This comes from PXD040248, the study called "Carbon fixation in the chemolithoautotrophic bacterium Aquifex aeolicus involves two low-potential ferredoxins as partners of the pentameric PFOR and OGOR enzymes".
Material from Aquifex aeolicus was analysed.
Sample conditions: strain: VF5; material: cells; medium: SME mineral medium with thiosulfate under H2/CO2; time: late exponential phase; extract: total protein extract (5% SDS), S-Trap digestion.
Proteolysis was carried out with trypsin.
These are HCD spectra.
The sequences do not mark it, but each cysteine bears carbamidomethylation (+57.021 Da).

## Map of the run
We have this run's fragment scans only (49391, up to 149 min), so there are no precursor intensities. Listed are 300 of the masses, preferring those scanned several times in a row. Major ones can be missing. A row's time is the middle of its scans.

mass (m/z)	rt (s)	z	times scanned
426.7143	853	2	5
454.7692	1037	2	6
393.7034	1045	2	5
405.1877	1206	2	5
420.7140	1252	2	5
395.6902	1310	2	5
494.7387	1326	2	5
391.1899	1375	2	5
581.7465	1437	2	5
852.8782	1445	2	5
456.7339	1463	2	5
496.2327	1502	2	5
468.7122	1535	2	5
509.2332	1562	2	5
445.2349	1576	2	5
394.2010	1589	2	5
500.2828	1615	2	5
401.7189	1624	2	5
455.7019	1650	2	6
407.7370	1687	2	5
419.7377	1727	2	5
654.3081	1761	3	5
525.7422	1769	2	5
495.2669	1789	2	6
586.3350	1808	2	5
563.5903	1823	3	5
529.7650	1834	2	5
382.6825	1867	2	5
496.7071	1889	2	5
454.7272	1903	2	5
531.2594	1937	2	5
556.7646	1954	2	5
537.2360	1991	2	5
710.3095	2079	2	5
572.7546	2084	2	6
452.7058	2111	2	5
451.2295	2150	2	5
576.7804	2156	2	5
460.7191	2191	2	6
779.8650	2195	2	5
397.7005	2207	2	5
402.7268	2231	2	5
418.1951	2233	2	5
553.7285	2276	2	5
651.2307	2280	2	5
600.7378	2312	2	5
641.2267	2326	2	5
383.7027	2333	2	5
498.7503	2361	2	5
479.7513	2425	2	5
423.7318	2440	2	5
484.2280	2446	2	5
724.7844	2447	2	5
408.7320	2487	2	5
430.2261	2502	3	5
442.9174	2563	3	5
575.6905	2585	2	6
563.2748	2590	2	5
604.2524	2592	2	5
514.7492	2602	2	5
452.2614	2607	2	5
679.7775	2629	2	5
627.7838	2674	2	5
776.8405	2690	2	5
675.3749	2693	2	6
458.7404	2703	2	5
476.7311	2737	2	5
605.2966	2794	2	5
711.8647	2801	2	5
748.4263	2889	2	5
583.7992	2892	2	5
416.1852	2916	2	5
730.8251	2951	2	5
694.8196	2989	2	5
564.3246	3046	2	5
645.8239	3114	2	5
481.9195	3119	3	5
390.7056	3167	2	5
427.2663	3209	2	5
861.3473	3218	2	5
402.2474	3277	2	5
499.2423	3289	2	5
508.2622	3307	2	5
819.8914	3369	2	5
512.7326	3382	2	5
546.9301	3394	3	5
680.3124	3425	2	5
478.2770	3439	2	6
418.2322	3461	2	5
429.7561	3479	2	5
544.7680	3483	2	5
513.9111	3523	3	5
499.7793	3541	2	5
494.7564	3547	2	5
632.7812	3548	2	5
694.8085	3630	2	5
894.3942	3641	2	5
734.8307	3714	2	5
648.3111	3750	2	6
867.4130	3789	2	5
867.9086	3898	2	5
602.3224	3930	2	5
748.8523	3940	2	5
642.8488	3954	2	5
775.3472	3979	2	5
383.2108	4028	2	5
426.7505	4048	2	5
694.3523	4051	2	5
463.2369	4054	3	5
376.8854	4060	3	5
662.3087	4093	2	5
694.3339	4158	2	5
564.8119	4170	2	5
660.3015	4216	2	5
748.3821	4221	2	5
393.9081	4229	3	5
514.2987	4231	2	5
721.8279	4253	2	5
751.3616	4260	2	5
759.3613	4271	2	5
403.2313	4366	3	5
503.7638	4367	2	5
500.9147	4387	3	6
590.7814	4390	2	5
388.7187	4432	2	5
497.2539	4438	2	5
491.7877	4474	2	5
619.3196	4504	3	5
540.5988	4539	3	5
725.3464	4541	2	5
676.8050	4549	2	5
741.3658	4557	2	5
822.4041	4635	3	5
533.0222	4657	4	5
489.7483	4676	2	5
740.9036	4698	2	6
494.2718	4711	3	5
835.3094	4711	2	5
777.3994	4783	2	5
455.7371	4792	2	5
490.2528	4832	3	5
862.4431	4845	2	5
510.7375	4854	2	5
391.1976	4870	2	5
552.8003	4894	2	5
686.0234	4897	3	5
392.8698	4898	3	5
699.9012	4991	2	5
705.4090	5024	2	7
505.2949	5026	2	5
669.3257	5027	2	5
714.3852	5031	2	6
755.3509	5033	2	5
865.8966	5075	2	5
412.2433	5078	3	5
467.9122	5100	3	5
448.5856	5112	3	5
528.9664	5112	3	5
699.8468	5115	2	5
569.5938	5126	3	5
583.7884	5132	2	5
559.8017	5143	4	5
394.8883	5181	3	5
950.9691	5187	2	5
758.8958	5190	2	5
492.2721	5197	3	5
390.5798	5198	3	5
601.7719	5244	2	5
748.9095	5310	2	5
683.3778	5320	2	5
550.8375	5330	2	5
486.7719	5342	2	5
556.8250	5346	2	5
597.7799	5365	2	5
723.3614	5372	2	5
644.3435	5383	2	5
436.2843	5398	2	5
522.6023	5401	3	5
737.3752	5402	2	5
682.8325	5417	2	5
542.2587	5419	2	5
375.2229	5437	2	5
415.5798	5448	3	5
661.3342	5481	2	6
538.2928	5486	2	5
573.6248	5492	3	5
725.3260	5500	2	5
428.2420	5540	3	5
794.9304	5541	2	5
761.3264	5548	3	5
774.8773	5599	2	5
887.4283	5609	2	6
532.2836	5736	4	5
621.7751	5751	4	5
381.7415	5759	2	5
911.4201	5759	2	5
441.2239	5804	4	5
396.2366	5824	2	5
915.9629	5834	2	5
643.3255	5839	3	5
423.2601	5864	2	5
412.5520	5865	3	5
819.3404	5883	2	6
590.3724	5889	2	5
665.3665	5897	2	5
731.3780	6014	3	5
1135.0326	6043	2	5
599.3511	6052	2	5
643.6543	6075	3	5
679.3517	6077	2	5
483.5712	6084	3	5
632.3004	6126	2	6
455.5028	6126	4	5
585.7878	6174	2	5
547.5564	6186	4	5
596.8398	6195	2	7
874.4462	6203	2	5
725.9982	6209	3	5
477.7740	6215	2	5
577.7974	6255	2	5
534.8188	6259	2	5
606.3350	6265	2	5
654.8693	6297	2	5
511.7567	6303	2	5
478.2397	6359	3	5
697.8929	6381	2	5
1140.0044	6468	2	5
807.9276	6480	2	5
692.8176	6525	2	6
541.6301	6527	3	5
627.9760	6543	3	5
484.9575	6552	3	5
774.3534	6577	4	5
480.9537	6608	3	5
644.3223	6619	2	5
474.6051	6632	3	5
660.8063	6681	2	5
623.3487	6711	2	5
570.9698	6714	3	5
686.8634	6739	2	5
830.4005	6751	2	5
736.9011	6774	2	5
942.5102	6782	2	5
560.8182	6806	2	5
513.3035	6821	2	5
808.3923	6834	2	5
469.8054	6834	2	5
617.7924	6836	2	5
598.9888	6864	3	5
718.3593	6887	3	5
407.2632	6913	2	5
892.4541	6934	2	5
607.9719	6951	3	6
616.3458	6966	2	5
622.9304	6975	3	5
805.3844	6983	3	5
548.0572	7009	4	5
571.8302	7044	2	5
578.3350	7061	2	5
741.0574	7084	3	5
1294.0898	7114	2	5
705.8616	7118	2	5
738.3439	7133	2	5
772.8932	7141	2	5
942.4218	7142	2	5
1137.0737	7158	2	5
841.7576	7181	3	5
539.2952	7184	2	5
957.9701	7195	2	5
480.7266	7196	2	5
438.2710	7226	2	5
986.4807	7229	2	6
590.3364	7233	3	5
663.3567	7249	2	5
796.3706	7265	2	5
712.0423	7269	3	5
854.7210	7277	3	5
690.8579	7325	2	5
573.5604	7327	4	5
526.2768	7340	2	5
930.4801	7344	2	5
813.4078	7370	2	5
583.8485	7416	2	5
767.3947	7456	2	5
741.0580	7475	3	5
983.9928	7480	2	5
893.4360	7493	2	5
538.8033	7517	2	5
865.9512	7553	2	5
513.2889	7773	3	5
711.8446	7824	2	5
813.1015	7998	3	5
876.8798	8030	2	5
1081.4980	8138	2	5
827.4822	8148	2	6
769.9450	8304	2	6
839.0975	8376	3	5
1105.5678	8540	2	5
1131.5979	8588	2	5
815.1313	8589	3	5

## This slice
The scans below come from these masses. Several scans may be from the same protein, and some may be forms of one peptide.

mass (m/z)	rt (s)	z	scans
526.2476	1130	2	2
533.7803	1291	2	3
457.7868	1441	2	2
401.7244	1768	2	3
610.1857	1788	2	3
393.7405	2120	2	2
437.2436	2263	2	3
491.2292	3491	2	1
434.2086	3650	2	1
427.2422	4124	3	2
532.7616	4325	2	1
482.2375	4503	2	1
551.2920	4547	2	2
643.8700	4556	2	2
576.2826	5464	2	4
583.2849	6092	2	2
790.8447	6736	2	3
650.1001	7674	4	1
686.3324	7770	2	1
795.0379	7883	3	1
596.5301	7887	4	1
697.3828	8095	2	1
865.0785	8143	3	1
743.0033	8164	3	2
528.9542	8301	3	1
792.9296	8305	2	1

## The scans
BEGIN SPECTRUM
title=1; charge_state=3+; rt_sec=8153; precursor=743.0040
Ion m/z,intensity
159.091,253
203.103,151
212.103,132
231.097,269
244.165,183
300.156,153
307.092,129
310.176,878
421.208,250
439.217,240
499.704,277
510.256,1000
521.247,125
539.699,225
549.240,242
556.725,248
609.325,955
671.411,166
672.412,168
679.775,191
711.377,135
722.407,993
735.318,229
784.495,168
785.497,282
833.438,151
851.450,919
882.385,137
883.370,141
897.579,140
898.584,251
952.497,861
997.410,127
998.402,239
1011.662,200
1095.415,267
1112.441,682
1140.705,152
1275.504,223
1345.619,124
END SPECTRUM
Fragment annotation: 310.18 is y2, 439.22 is y3, 510.26 is y4, 609.33 is y5, 722.41 is y6, 851.45 is y7, 952.50 is y8, 1345.62 is y11, 212.10 is b2, 549.24 is b5, 735.32 is b6, 882.39 is b7, 997.41 is b8, 1112.44 is b9, 556.73 is b9²⁺, 1275.50 is b10, 421.21 is y3-H2O, 833.44 is y7-H2O, 1095.42 is b9-NH3, 679.78 is b11-H2O²⁺, 521.25 is a5, 203.10 is int(TE-CO), 231.10 is int(TE), 300.16 is int(VAE), 159.09 is imm. W
Top hit: NPEAHWFDDYTELVAEYK
Probability: 99%
Source protein: Putative L-lysine 2,3-aminomutase aq_1632 (aq_1632, O67554)

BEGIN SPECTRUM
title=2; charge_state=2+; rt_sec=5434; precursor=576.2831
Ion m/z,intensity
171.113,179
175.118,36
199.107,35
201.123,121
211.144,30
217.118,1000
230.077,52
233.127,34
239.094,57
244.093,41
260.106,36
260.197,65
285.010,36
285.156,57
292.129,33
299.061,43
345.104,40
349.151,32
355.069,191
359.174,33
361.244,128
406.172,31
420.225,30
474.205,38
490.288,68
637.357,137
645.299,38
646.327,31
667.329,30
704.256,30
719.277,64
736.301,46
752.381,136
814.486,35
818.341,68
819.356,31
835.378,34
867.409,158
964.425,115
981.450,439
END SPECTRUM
Fragment annotation: 260.20 is y2, 361.24 is y3, 490.29 is y4, 637.36 is y5, 752.38 is y6, 867.41 is y7, 981.45 is y8, 171.11 is b2, 285.16 is b3, 964.43 is y8-NH3, 345.10 is int(NDD)
Top hit: GINDDFETLK
Probability: 99%
Source protein: Putative L-lysine 2,3-aminomutase aq_1632 (aq_1632, O67554)

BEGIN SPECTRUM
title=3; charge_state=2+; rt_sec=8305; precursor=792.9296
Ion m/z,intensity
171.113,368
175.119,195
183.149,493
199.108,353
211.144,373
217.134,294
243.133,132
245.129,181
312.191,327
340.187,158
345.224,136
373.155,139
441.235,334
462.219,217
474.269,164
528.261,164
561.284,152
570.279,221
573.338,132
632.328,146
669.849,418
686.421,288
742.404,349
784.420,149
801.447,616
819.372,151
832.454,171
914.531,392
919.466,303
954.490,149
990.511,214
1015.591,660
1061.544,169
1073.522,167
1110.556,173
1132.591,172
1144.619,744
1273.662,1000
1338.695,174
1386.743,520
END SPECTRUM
Fragment annotation: 175.12 is y1, 345.22 is y3, 474.27 is y4, 573.34 is y5, 686.42 is y6, 801.45 is y7, 914.53 is y8, 1015.59 is y9, 1144.62 is y10, 1273.66 is y11, 1386.74 is y12, 742.40 is y13²⁺, 199.11 is b2, 312.19 is b3, 441.24 is b4, 570.28 is b5, 784.42 is b7, 171.11 is a2, 183.15 is int(PI-CO), 211.14 is int(PI), 243.13 is int(IE), 340.19 is int(PIE)
Top hit: TPIEETIDLVEAVR
Probability: 99%
Source protein: Putative L-lysine 2,3-aminomutase aq_1632 (aq_1632, O67554)

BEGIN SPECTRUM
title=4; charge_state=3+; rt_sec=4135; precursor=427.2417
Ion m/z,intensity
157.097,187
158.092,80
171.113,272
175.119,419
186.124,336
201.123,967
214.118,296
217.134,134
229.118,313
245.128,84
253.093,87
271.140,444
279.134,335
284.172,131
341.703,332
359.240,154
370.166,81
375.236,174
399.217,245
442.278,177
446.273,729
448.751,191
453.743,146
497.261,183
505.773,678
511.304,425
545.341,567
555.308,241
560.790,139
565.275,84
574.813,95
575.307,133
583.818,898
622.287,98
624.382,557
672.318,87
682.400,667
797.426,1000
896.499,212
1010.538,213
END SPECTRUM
Fragment annotation: 175.12 is y1, 375.24 is y3, 446.27 is y4, 545.34 is y5, 682.40 is y6, 341.70 is y6²⁺, 797.43 is y7, 399.22 is y7²⁺, 896.50 is y8, 448.75 is y8²⁺, 1010.54 is y9, 505.77 is y9²⁺, 555.31 is y10²⁺, 583.82 is y11²⁺, 171.11 is b2, 158.09 is y1-NH3, 497.26 is y9-NH3²⁺, 574.81 is y11-H2O²⁺, 575.31 is y11-NH3²⁺, 157.10 is int(GV), 186.12 is int(VN-CO), 201.12 is int(TV), 214.12 is int(VN), 253.09 is int(DH), 271.14 is int(GVN)
Top hit: LGVNVDHVATVR
Probability: 99%
Source protein: Pyridoxine 5'-phosphate synthase (pdxJ, O67417)

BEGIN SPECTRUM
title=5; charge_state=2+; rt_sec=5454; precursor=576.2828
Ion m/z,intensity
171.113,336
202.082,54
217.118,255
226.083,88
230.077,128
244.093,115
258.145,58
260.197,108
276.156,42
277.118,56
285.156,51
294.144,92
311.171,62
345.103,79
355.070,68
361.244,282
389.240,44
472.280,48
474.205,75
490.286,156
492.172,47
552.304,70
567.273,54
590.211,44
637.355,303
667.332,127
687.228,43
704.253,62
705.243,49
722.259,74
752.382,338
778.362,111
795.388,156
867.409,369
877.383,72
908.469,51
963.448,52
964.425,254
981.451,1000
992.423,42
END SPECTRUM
Same precursor as scan 2 and at about the same time. Recurring here: that scan's b3, y2, y3, y4, y5, y6, y7 and y8.
Fragment annotation: 260.20 is y2, 361.24 is y3, 490.29 is y4, 637.36 is y5, 752.38 is y6, 867.41 is y7, 981.45 is y8, 171.11 is b2, 285.16 is b3, 472.28 is y4-H2O, 963.45 is y8-H2O, 964.43 is y8-NH3, 567.27 is precursor-H2O²⁺, 202.08 is int(ND-CO), 230.08 is int(ND), 277.12 is int(FE), 345.10 is int(NDD), 492.17 is int(NDDF)
Top hit: GINDDFETLK
Probability: 99%
Source protein: Putative L-lysine 2,3-aminomutase aq_1632 (aq_1632, O67554)

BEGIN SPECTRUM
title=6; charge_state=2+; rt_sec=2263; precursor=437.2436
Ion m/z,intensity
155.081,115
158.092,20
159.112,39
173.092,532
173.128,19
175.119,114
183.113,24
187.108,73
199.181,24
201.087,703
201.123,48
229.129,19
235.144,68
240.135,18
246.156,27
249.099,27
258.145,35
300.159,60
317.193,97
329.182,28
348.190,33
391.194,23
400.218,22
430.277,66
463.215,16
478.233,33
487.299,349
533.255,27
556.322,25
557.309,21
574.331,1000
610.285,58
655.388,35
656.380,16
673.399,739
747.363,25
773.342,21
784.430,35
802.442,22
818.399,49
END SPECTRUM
Fragment annotation: 175.12 is y1, 246.16 is y2, 317.19 is y3, 430.28 is y4, 487.30 is y5, 574.33 is y6, 673.40 is y7, 802.44 is y8, 201.09 is b2, 300.16 is b3, 158.09 is y1-NH3, 229.13 is y2-NH3, 556.32 is y6-H2O, 557.31 is y6-NH3, 655.39 is y7-H2O, 784.43 is y8-H2O, 173.09 is a2, 159.11 is int(VS-CO), 187.11 is int(VS), 240.14 is int(SGL-H2O), 258.15 is int(SGL), 329.18 is int(SGLA)
Top hit: AEVSGLAAR
Probability: 99%
Source protein: Putative L-lysine 2,3-aminomutase aq_1632 (aq_1632, O67554)

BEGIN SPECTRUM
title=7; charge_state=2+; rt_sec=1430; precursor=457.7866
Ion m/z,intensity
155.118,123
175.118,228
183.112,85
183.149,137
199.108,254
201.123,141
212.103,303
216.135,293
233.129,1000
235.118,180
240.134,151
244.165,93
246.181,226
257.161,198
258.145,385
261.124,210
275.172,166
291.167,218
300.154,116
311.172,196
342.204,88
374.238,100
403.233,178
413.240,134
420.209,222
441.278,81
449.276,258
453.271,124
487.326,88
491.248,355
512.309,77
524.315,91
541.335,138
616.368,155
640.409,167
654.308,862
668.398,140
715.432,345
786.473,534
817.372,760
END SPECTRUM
Fragment annotation: 275.17 is y2, 374.24 is y3, 487.33 is y4, 244.17 is y4²⁺, 616.37 is y5, 715.43 is y6, 786.47 is y7, 541.34 is b5, 640.41 is b6, 257.16 is y2-H2O, 258.15 is y2-NH3, 183.11 is b2-NH3, 524.32 is b5-NH3, 449.28 is precursor-NH3²⁺, 300.15 is int(AVE), 342.20 is int(VEL), 413.24 is int(AVEL)
Top hit: KAVELVQK
Probability: 99%
Source protein: Putative L-lysine 2,3-aminomutase aq_1632 (aq_1632, O67554)

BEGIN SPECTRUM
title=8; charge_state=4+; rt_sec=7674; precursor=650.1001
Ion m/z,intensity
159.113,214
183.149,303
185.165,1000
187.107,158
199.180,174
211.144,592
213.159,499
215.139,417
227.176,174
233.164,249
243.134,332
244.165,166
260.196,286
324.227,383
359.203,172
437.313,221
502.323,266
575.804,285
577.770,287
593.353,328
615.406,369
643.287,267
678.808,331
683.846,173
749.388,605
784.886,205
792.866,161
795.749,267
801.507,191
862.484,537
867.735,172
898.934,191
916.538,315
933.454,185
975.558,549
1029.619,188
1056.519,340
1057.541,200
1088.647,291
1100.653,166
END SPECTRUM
Fragment annotation: 260.20 is y2, 502.32 is y4, 615.41 is y5, 801.51 is y7, 916.54 is y8, 1029.62 is y9, 1100.65 is y10, 795.75 is y21³⁺, 213.16 is b2, 683.85 is b12²⁺, 784.89 is b14²⁺, 898.93 is b16²⁺, 933.45 is b17-H2O²⁺, 185.17 is a2
Top hit: VIYTGQRPAHENMALDSVLLELK
Probability: 90%
Source protein: Lipoate-protein ligase A (lplA, O67557)

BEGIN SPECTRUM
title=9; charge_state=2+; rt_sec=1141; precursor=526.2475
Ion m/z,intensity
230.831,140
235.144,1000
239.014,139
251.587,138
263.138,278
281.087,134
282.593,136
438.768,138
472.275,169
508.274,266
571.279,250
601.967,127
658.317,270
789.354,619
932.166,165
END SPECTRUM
Fragment annotation: 571.28 is y5, 658.32 is y6, 789.35 is y7, 263.14 is b2, 235.14 is a2
Top hit: YVMSHETGK
Probability: 90%
Source protein: Putative L-lysine 2,3-aminomutase aq_1632 (aq_1632, O67554)

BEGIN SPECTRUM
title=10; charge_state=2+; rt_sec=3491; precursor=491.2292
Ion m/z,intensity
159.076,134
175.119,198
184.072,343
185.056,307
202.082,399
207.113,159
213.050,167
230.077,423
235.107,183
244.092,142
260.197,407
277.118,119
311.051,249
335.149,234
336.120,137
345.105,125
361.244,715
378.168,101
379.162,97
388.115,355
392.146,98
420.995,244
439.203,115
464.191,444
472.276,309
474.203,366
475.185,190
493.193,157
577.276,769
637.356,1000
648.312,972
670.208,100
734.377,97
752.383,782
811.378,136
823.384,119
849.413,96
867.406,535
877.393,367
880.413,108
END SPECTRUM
Relative to scan 5, the neutral mass is about 170.11 Da lighter. Shared peaks include scan 5's y2, y3, y5, y6 and y7.
Fragment annotation: 260.20 is y2, 361.24 is y3, 637.36 is y5, 752.38 is y6, 867.41 is y7, 230.08 is b2, 345.11 is b3, 472.28 is y4-H2O, 734.38 is y6-H2O, 213.05 is b2-NH3, 202.08 is a2, 277.12 is int(FE), 378.17 is int(FET), 392.15 is int(DFE), 493.19 is int(DFET)
Top hit: NDDFETLK
Probability: 99%
Source protein: Putative L-lysine 2,3-aminomutase aq_1632 (aq_1632, O67554)

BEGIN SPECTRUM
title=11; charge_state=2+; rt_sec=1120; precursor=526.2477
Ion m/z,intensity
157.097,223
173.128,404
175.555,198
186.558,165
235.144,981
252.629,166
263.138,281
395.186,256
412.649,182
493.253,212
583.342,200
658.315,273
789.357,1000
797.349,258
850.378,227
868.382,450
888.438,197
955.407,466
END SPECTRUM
The same precursor as scan 9 and at about the same time. Shared peaks include that scan's b2, y6 and y7.
Fragment annotation: 658.32 is y6, 789.36 is y7, 395.19 is y7²⁺, 888.44 is y8, 263.14 is b2, 235.14 is a2
Top hit: YVMSHETGK
Probability: 90%
Source protein: Putative L-lysine 2,3-aminomutase aq_1632 (aq_1632, O67554)

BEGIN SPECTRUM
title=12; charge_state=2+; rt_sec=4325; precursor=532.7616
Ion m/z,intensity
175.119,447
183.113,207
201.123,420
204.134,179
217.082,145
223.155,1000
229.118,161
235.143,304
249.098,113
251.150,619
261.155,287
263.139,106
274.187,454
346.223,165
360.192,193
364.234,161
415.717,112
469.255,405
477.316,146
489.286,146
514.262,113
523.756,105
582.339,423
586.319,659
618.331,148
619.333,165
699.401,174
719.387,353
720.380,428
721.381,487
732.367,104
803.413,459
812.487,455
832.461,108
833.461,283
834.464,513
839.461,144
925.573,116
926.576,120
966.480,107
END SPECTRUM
Fragment annotation: 175.12 is y1, 469.26 is y3, 582.34 is y4, 217.08 is b2, 415.72 is y6-H2O²⁺, 523.76 is precursor-H2O²⁺
Top hit: TDEHIFFR
Probability: 99%
Source protein: Putative L-lysine 2,3-aminomutase aq_1632 (aq_1632, O67554)

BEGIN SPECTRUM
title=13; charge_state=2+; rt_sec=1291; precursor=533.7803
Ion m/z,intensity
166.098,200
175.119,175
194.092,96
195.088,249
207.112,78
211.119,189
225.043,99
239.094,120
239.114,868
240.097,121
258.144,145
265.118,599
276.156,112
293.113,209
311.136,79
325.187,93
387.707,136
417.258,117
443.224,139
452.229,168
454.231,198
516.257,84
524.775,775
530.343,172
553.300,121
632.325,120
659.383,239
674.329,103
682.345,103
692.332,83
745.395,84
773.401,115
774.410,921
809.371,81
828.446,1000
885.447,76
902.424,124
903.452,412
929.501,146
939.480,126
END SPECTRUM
Fragment annotation: 276.16 is y2, 632.33 is y5, 828.45 is y7, 929.50 is y8, 239.11 is b2, 692.33 is b6, 258.14 is y2-H2O, 674.33 is b6-H2O, 773.40 is b7-H2O, 211.12 is a2, 524.78 is precursor-H2O²⁺, 325.19 is int(PVQ), 454.23 is int(PVQE), 553.30 is int(PVQEV), 682.35 is int(PVQEVE)
Top hit: HTPVQEVEK
Probability: 99%
Source protein: Lipoate-protein ligase A (lplA, O67557)
Probably co-isolated: YEDEINKR (2+), giving 175.12 is y1, 293.11 is b2, 417.26 is y3, 530.34 is y4, 659.38 is y5, 774.41 is y6, 903.45 is y7

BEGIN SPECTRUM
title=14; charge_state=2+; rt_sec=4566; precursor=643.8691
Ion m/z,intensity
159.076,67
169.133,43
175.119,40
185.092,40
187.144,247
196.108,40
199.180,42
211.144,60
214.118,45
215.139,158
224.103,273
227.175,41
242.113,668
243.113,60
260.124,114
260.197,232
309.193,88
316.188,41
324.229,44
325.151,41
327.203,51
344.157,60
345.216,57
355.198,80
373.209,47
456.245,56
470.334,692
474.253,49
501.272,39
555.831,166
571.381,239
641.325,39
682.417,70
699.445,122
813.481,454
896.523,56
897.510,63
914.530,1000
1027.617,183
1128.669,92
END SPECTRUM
Fragment annotation: 260.20 is y2, 470.33 is y4, 571.38 is y5, 699.45 is y6, 813.48 is y7, 914.53 is y8, 1027.62 is y9, 1128.67 is y10, 159.08 is b2, 260.12 is b3, 373.21 is b4, 474.25 is b5, 682.42 is y6-NH3, 896.52 is y8-H2O, 897.51 is y8-NH3, 555.83 is y10-H2O²⁺, 242.11 is b3-H2O, 355.20 is b4-H2O, 456.25 is b5-H2O, 345.22 is a4, 187.14 is int(TL-CO), 199.18 is int(IL-CO), 211.14 is int(PI), 215.14 is int(TL), 227.18 is int(IL), 316.19 is int(TTL), 324.23 is int(PIL), 344.16 is int(TNQ)
Top hit: GTTLTNQTPILK
Probability: 99%
Source protein: Putative L-lysine 2,3-aminomutase aq_1632 (aq_1632, O67554)

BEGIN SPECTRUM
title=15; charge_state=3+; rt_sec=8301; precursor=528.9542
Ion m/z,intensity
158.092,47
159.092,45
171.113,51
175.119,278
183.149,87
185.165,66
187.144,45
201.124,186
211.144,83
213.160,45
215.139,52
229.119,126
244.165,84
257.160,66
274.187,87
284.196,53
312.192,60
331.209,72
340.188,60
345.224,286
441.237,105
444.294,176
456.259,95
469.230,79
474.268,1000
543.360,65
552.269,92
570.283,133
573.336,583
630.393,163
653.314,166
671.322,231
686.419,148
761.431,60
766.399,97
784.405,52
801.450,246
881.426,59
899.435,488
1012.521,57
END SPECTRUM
Same neutral mass as scan 3, at another charge and at about the same time. Recurring here: that scan's b5, b7, y1, y3, y4, y5, y6 and y7.
Fragment annotation: 175.12 is y1, 274.19 is y2, 345.22 is y3, 474.27 is y4, 573.34 is y5, 686.42 is y6, 801.45 is y7, 312.19 is b3, 441.24 is b4, 570.28 is b5, 671.32 is b6, 784.41 is b7, 899.44 is b8, 1012.52 is b9, 158.09 is y1-NH3, 257.16 is y2-NH3, 456.26 is y4-H2O, 552.27 is b5-H2O, 653.31 is b6-H2O, 766.40 is b7-H2O, 881.43 is b8-H2O, 171.11 is a2, 284.20 is a3, 183.15 is int(PI-CO), 185.17 is int(LV-CO), 187.14 is int(TI-CO), 201.12 is int(ID-CO), 211.14 is int(PI), 213.16 is int(LV), 215.14 is int(TI), 229.12 is int(ID), 340.19 is int(PIE), 469.23 is int(PIEE)
Top hit: TPIEETIDLVEAVR
Probability: 99%
Source protein: Putative L-lysine 2,3-aminomutase aq_1632 (aq_1632, O67554)

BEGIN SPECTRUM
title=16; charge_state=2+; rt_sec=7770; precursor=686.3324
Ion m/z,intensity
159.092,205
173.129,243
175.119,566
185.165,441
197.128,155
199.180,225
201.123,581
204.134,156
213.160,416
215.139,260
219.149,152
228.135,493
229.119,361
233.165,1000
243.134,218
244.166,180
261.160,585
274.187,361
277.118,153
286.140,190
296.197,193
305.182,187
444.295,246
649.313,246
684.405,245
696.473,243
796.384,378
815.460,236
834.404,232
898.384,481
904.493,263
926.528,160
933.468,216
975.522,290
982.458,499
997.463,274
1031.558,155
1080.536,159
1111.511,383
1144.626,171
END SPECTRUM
Fragment annotation: 204.13 is y2, 305.18 is y3, 649.31 is y6, 796.38 is y7, 982.46 is y8, 1111.51 is y9, 261.16 is b2, 233.17 is a2, 159.09 is imm. W
Top hit: LFEWFNTETGK
Probability: 99%
Source protein: Putative L-lysine 2,3-aminomutase aq_1632 (aq_1632, O67554)

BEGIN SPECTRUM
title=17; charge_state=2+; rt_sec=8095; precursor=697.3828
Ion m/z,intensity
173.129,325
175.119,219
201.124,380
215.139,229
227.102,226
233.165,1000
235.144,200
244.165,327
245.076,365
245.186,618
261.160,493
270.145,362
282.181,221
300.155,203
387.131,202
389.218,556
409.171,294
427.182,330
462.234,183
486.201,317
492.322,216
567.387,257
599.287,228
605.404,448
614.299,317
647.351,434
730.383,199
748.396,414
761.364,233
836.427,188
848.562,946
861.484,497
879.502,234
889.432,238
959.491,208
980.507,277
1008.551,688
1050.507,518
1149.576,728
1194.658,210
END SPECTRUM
Fragment annotation: 245.19 is y2, 730.38 is y6, 261.16 is b2, 389.22 is b3, 1050.51 is b8, 1149.58 is b9, 647.35 is b5-NH3, 233.17 is a2, 387.13 is int(PEC), 486.20 is int(PECV), 599.29 is int(PECVL)
Top hit: FLQFKPECVLI
Probability: 98%
Source protein: Lipoate-protein ligase A (lplA, O67557)

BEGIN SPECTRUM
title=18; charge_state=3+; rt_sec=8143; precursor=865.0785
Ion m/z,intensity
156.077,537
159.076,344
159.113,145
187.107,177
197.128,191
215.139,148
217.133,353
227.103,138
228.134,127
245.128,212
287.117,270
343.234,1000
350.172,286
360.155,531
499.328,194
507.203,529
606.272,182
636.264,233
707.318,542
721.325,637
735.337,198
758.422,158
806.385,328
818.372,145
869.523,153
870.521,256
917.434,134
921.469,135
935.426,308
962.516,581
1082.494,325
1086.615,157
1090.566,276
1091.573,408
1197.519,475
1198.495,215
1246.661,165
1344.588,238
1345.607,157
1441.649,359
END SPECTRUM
Fragment annotation: nothing assigned
Top hit: not identified

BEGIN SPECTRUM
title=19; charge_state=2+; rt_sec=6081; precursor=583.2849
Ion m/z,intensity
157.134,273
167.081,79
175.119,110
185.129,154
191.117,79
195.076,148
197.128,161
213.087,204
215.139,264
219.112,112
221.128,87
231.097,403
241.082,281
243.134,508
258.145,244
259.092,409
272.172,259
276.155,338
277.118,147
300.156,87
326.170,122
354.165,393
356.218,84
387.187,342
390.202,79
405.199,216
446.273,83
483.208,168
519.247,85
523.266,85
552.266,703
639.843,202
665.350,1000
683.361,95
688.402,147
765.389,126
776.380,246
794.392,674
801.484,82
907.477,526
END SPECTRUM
Fragment annotation: 276.16 is y2, 405.20 is y3, 552.27 is y4, 665.35 is y5, 794.39 is y6, 907.48 is y7, 259.09 is b2, 258.15 is y2-H2O, 387.19 is y3-H2O, 776.38 is y6-H2O, 241.08 is b2-H2O, 354.17 is b3-H2O, 483.21 is b4-H2O, 231.10 is a2, 215.14 is int(EL-CO), 243.13 is int(EL), 277.12 is int(FE), 356.22 is int(LEL), 390.20 is int(ELF), 519.25 is int(ELFE)
Top hit: EELELFEEK
Probability: 99%
Source protein: Lipoate-protein ligase A (lplA, O67557)

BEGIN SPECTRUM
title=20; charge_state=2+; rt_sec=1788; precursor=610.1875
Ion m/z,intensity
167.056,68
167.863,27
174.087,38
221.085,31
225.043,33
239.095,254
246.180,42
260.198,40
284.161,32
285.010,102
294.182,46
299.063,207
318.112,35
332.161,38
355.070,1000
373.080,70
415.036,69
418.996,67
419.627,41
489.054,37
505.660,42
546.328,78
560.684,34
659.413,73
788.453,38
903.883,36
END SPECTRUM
Fragment annotation: nothing assigned
Top hit: no confident match

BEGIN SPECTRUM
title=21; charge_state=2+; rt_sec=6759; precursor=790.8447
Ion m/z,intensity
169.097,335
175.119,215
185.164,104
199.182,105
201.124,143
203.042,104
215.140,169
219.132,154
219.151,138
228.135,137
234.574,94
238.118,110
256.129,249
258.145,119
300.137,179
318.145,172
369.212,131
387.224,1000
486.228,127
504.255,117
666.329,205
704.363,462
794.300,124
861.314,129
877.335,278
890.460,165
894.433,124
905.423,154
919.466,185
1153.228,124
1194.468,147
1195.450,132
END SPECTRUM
Fragment annotation: nothing assigned
Top hit: unassigned

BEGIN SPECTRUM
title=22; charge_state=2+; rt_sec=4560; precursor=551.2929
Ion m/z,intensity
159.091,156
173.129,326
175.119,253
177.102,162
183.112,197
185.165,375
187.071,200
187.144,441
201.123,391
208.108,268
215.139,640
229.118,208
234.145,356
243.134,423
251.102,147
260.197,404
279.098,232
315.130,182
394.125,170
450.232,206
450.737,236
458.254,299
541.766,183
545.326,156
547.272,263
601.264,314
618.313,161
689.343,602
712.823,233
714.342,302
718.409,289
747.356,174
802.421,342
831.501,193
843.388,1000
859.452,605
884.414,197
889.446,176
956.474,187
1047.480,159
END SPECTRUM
Fragment annotation: 545.33 is y5, 859.45 is y8, 243.13 is b2, 215.14 is a2
Top hit: LEAQDLGIDK
Probability: 60%
Source protein: Lipoate-protein ligase A (lplA, O67557), if the peptide is right

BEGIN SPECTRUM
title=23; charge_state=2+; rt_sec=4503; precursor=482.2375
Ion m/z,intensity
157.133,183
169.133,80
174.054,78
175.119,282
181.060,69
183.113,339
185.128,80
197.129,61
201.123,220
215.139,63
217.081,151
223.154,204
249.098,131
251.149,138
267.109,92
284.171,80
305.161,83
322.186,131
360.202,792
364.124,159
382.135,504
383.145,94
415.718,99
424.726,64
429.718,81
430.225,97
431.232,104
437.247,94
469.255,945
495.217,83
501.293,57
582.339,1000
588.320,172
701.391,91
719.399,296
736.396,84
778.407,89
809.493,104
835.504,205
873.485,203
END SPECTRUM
Relative to scan 12, the neutral mass is about 101.05 Da lighter. Recurring here: scan 12's y1, y3 and y4.
Fragment annotation: 175.12 is y1, 322.19 is y2, 469.26 is y3, 582.34 is y4, 719.40 is y5, 360.20 is y5²⁺, 424.73 is y6²⁺, 382.14 is b3, 495.22 is b4, 305.16 is y2-NH3, 415.72 is y6-H2O²⁺, 364.12 is b3-H2O, 217.08 is a2, 223.15 is int(HI-CO), 249.10 is int(EH-H2O), 251.15 is int(HI), 267.11 is int(EH)
Top hit: DEHIFFR
Probability: 99%
Source protein: Putative L-lysine 2,3-aminomutase aq_1632 (aq_1632, O67554)

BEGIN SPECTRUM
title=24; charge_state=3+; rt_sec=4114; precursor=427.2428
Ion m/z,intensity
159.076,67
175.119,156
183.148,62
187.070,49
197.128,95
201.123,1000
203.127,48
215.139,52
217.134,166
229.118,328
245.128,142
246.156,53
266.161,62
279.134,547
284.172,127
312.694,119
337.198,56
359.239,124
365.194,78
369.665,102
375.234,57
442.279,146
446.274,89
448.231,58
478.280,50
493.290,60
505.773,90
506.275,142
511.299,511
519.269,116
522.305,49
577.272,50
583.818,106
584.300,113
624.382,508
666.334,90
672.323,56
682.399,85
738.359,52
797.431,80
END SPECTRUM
The same precursor as scan 4 and at about the same time. The peaks in common include scan 4's y1, y3, y4, y6, y7, y9²⁺ and y11²⁺.
Fragment annotation: 175.12 is y1, 375.23 is y3, 446.27 is y4, 682.40 is y6, 797.43 is y7, 505.77 is y9²⁺, 583.82 is y11²⁺
Top hit: LGVNVDHVATVR
Probability: 90%
Source protein: Pyridoxine 5'-phosphate synthase (pdxJ, O67417)

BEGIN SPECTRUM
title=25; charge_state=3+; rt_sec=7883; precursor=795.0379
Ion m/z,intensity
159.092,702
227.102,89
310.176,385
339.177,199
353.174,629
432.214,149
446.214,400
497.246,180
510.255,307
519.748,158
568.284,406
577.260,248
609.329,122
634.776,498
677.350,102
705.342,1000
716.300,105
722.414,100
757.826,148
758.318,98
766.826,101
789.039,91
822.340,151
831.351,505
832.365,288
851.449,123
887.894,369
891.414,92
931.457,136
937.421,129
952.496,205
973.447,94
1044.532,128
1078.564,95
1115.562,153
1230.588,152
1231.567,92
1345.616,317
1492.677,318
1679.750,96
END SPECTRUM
Relative to scan 1, the neutral mass is about 156.10 Da heavier. Recurring here: that scan's y2, y4, y5, y6, y7, y8 and y11. Shifted by that mass, divided by the ion's charge: that scan's b5 to 705.34 (b6 here), b6 to 891.41 (b7 here), b9²⁺ to 634.78 (b10²⁺ here).
Fragment annotation: 310.18 is y2, 510.26 is y4, 609.33 is y5, 722.41 is y6, 851.45 is y7, 952.50 is y8, 1115.56 is y9, 1230.59 is y10, 1345.62 is y11, 1492.68 is y12, 497.25 is b4, 568.28 is b5, 705.34 is b6, 353.17 is b6²⁺, 891.41 is b7, 446.21 is b7²⁺, 519.75 is b8²⁺, 577.26 is b9²⁺, 634.78 is b10²⁺, 716.30 is b11²⁺, 766.83 is b12²⁺, 831.35 is b13²⁺, 887.89 is b14²⁺, 937.42 is b15²⁺, 757.83 is b12-H2O²⁺, 758.32 is b12-NH3²⁺, 822.34 is b13-H2O²⁺, 677.35 is a6, 789.04 is precursor-H2O³⁺, 227.10 is int(PE), 159.09 is imm. W
Top hit: RNPEAHWFDDYTELVAEYK
Probability: 99%
Source protein: Putative L-lysine 2,3-aminomutase aq_1632 (aq_1632, O67554)

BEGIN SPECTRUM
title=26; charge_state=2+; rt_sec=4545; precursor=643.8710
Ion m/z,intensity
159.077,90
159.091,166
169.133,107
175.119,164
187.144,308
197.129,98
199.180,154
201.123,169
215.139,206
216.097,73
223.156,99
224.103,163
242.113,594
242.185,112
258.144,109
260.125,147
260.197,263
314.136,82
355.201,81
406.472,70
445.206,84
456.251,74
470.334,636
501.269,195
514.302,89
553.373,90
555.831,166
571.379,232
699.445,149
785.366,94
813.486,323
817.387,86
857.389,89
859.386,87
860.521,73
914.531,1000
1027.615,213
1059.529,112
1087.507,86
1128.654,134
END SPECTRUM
Same precursor as scan 14 and at about the same time. The peaks in common include scan 14's y2, y4, y5, y6, y7, y8, y9 and y10.
Fragment annotation: 260.20 is y2, 470.33 is y4, 571.38 is y5, 699.45 is y6, 813.49 is y7, 914.53 is y8, 1027.62 is y9, 1128.65 is y10, 159.08 is b2, 260.13 is b3, 242.19 is y2-H2O, 553.37 is y5-H2O, 555.83 is y10-H2O²⁺, 242.11 is b3-H2O, 355.20 is b4-H2O, 456.25 is b5-H2O, 187.14 is int(TL-CO), 197.13 is int(TL-H2O), 215.14 is int(TL), 216.10 is int(TN), 445.21 is int(TNQT)
Top hit: GTTLTNQTPILK
Probability: 99%
Source protein: Putative L-lysine 2,3-aminomutase aq_1632 (aq_1632, O67554)

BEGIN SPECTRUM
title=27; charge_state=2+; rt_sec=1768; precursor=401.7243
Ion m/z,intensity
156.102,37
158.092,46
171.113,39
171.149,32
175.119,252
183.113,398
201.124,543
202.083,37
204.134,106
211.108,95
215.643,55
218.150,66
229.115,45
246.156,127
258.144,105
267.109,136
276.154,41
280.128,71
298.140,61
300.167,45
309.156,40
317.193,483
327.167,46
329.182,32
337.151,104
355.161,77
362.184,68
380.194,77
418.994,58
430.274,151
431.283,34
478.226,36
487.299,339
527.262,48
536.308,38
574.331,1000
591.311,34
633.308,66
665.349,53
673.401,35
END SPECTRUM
Relative to scan 6, the neutral mass is about 71.04 Da lighter. Recurring here: that scan's y1, y2, y3, y4, y5, y6 and y7.
Fragment annotation: 175.12 is y1, 246.16 is y2, 317.19 is y3, 430.27 is y4, 215.64 is y4²⁺, 487.30 is y5, 574.33 is y6, 673.40 is y7, 158.09 is y1-NH3, 300.17 is y3-NH3, 211.11 is b2-H2O, 298.14 is b3-H2O, 355.16 is b4-H2O, 201.12 is a2, 171.11 is int(GL), 258.14 is int(SGL), 329.18 is int(SGLA)
Top hit: EVSGLAAR
Probability: 99%
Source protein: Putative L-lysine 2,3-aminomutase aq_1632 (aq_1632, O67554)

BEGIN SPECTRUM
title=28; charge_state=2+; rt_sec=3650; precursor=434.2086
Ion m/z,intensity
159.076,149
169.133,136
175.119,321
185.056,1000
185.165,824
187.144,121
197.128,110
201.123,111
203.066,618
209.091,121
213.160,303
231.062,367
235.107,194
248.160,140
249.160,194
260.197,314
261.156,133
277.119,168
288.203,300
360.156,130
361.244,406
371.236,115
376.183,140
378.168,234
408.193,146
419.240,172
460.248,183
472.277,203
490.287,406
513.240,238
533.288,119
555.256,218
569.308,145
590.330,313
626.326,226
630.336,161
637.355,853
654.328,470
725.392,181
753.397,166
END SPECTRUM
Relative to scan 10, this peptide measures about 114.04 Da lighter. The peaks in common include that scan's y2, y3 and y5. Moved by the same mass: that scan's b3 to 231.06 (b2 here).
Fragment annotation: 260.20 is y2, 361.24 is y3, 490.29 is y4, 637.36 is y5, 231.06 is b2, 472.28 is y4-H2O, 203.07 is a2, 360.16 is int(FET-H2O), 378.17 is int(FET)
Top hit: DDFETLK
Probability: 95%
Source protein: Putative L-lysine 2,3-aminomutase aq_1632 (aq_1632, O67554)

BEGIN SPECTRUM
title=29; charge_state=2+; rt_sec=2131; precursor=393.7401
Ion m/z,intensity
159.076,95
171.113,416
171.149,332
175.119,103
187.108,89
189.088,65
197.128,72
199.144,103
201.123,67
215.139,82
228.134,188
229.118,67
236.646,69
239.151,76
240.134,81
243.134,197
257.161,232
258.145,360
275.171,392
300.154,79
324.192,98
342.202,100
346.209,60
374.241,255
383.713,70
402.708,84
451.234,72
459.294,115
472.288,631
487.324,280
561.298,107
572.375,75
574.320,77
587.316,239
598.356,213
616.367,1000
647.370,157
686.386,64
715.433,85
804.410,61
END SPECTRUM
Compared with scan 7, the neutral mass is about 128.09 Da lighter. Shared peaks include that scan's y2, y3, y4, y5 and y6.
Fragment annotation: 275.17 is y2, 374.24 is y3, 487.32 is y4, 616.37 is y5, 715.43 is y6, 171.11 is b2, 300.15 is b3, 257.16 is y2-H2O, 258.15 is y2-NH3, 598.36 is y5-H2O, 201.12 is int(VE-CO), 215.14 is int(EL-CO), 228.13 is int(VQ), 229.12 is int(VE), 243.13 is int(EL), 324.19 is int(VEL-H2O), 342.20 is int(VEL)
Top hit: AVELVQK
Probability: 99%
Source protein: Putative L-lysine 2,3-aminomutase aq_1632 (aq_1632, O67554)

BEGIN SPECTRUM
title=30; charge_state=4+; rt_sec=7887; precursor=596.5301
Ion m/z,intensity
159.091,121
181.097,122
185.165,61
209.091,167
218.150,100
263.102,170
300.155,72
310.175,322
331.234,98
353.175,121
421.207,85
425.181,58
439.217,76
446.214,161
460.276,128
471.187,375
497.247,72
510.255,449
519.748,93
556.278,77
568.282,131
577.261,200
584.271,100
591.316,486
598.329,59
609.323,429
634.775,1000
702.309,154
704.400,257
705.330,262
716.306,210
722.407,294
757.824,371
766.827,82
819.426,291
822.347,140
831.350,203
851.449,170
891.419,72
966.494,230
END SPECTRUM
The same neutral mass as scan 25, in a different charge state and at about the same time. The peaks in common include scan 25's b11²⁺, b12²⁺, b13²⁺, y2, y4, y5, y6 and y7.
Fragment annotation: 310.18 is y2, 439.22 is y3, 510.26 is y4, 609.32 is y5, 722.41 is y6, 851.45 is y7, 497.25 is b4, 568.28 is b5, 353.18 is b6²⁺, 891.42 is b7, 446.21 is b7²⁺, 519.75 is b8²⁺, 577.26 is b9²⁺, 634.78 is b10²⁺, 716.31 is b11²⁺, 766.83 is b12²⁺, 831.35 is b13²⁺, 421.21 is y3-H2O, 591.32 is y5-H2O, 704.40 is y6-H2O, 757.82 is b12-H2O²⁺, 822.35 is b13-H2O²⁺, 263.10 is int(FD), 300.16 is int(VAE), 159.09 is imm. W
Top hit: RNPEAHWFDDYTELVAEYK
Probability: 99%
Source protein: Putative L-lysine 2,3-aminomutase aq_1632 (aq_1632, O67554)
Probably co-isolated: EPFDIMELAK (2+), giving 218.15 is y2, 331.23 is y3, 460.28 is y4, 819.43 is y7, 966.49 is y8

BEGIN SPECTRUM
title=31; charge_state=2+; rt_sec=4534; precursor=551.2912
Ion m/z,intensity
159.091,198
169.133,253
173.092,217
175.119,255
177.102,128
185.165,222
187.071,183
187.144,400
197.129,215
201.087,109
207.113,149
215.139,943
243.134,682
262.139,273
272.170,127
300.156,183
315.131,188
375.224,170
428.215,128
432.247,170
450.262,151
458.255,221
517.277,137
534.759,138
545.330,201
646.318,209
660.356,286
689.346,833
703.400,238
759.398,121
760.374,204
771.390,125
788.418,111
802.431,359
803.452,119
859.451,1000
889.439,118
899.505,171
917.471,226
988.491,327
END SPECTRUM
Fragment annotation: 262.14 is y2, 375.22 is y3, 432.25 is y4, 545.33 is y5, 660.36 is y6, 788.42 is y7, 859.45 is y8, 988.49 is y9, 243.13 is b2, 771.39 is y7-NH3, 215.14 is a2, 173.09 is int(EA-CO), 201.09 is int(EA), 315.13 is int(AQD), 428.22 is int(AQDL)
Top hit: LEAQDLGIDK
Probability: 99%
Source protein: Lipoate-protein ligase A (lplA, O67557)

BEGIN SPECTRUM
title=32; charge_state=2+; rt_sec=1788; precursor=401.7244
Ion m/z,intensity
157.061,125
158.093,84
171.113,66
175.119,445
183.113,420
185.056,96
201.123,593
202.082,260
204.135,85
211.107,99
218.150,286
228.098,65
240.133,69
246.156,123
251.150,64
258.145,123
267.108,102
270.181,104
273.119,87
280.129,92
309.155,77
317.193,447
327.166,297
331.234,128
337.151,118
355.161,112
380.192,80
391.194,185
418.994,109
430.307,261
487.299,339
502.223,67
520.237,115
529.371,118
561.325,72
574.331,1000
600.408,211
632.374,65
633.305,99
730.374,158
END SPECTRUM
The same precursor as scan 27 and at about the same time. Recurring here: scan 27's y1, y2, y3, y5 and y6.
Fragment annotation: 175.12 is y1, 246.16 is y2, 317.19 is y3, 487.30 is y5, 574.33 is y6, 158.09 is y1-NH3, 211.11 is b2-H2O, 355.16 is b4-H2O, 201.12 is a2, 171.11 is int(GL), 240.13 is int(SGL-H2O), 258.15 is int(SGL)
Top hit: EVSGLAAR
Probability: 99%
Source protein: Putative L-lysine 2,3-aminomutase aq_1632 (aq_1632, O67554)

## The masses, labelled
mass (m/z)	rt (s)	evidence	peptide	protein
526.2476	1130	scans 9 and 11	YVMSHETGK	aq_1632
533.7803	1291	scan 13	HTPVQEVEK	lplA
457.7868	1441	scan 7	KAVELVQK	aq_1632
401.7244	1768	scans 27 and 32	EVSGLAAR	aq_1632
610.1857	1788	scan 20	unlabelled	-
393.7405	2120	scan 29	AVELVQK	aq_1632
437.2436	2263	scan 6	AEVSGLAAR	aq_1632
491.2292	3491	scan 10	NDDFETLK	aq_1632
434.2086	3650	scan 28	DDFETLK	aq_1632
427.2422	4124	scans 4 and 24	LGVNVDHVATVR	pdxJ
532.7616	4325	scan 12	TDEHIFFR	aq_1632
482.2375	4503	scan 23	DEHIFFR	aq_1632
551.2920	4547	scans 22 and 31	LEAQDLGIDK	lplA
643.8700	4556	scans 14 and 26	GTTLTNQTPILK	aq_1632
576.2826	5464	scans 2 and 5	GINDDFETLK	aq_1632
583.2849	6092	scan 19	EELELFEEK	lplA
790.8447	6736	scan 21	unlabelled	-
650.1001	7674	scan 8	VIYTGQRPAHENMALDSVLLELK	lplA
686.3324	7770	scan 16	LFEWFNTETGK	aq_1632
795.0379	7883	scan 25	RNPEAHWFDDYTELVAEYK	aq_1632
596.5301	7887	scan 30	RNPEAHWFDDYTELVAEYK	aq_1632
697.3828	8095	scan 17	FLQFKPECVLI	lplA
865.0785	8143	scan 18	unlabelled	-
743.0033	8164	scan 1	NPEAHWFDDYTELVAEYK	aq_1632
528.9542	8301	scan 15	TPIEETIDLVEAVR	aq_1632
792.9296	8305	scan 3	TPIEETIDLVEAVR	aq_1632

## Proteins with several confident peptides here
- Scans 1, 2, 3, 5, 6, 7, 9, 10, 11, 12, 14, 15, 16, 23, 25, 26, 27, 28, 29, 30 and 32: 15 peptides of Putative L-lysine 2,3-aminomutase aq_1632 (aq_1632, O67554). These scans cover residues 194-204, 224-231, 233-254, 284-306, 309-317, 324-331 and 349-367 of its 374 residues.
- Scans 8, 13, 17, 19 and 31: 5 peptides of Lipoate-protein ligase A (lplA, O67557). These scans cover residues 66-88, 99-109, 291-299, 372-380 and 412-421 of its 788 residues. Scan 22 may belong here too.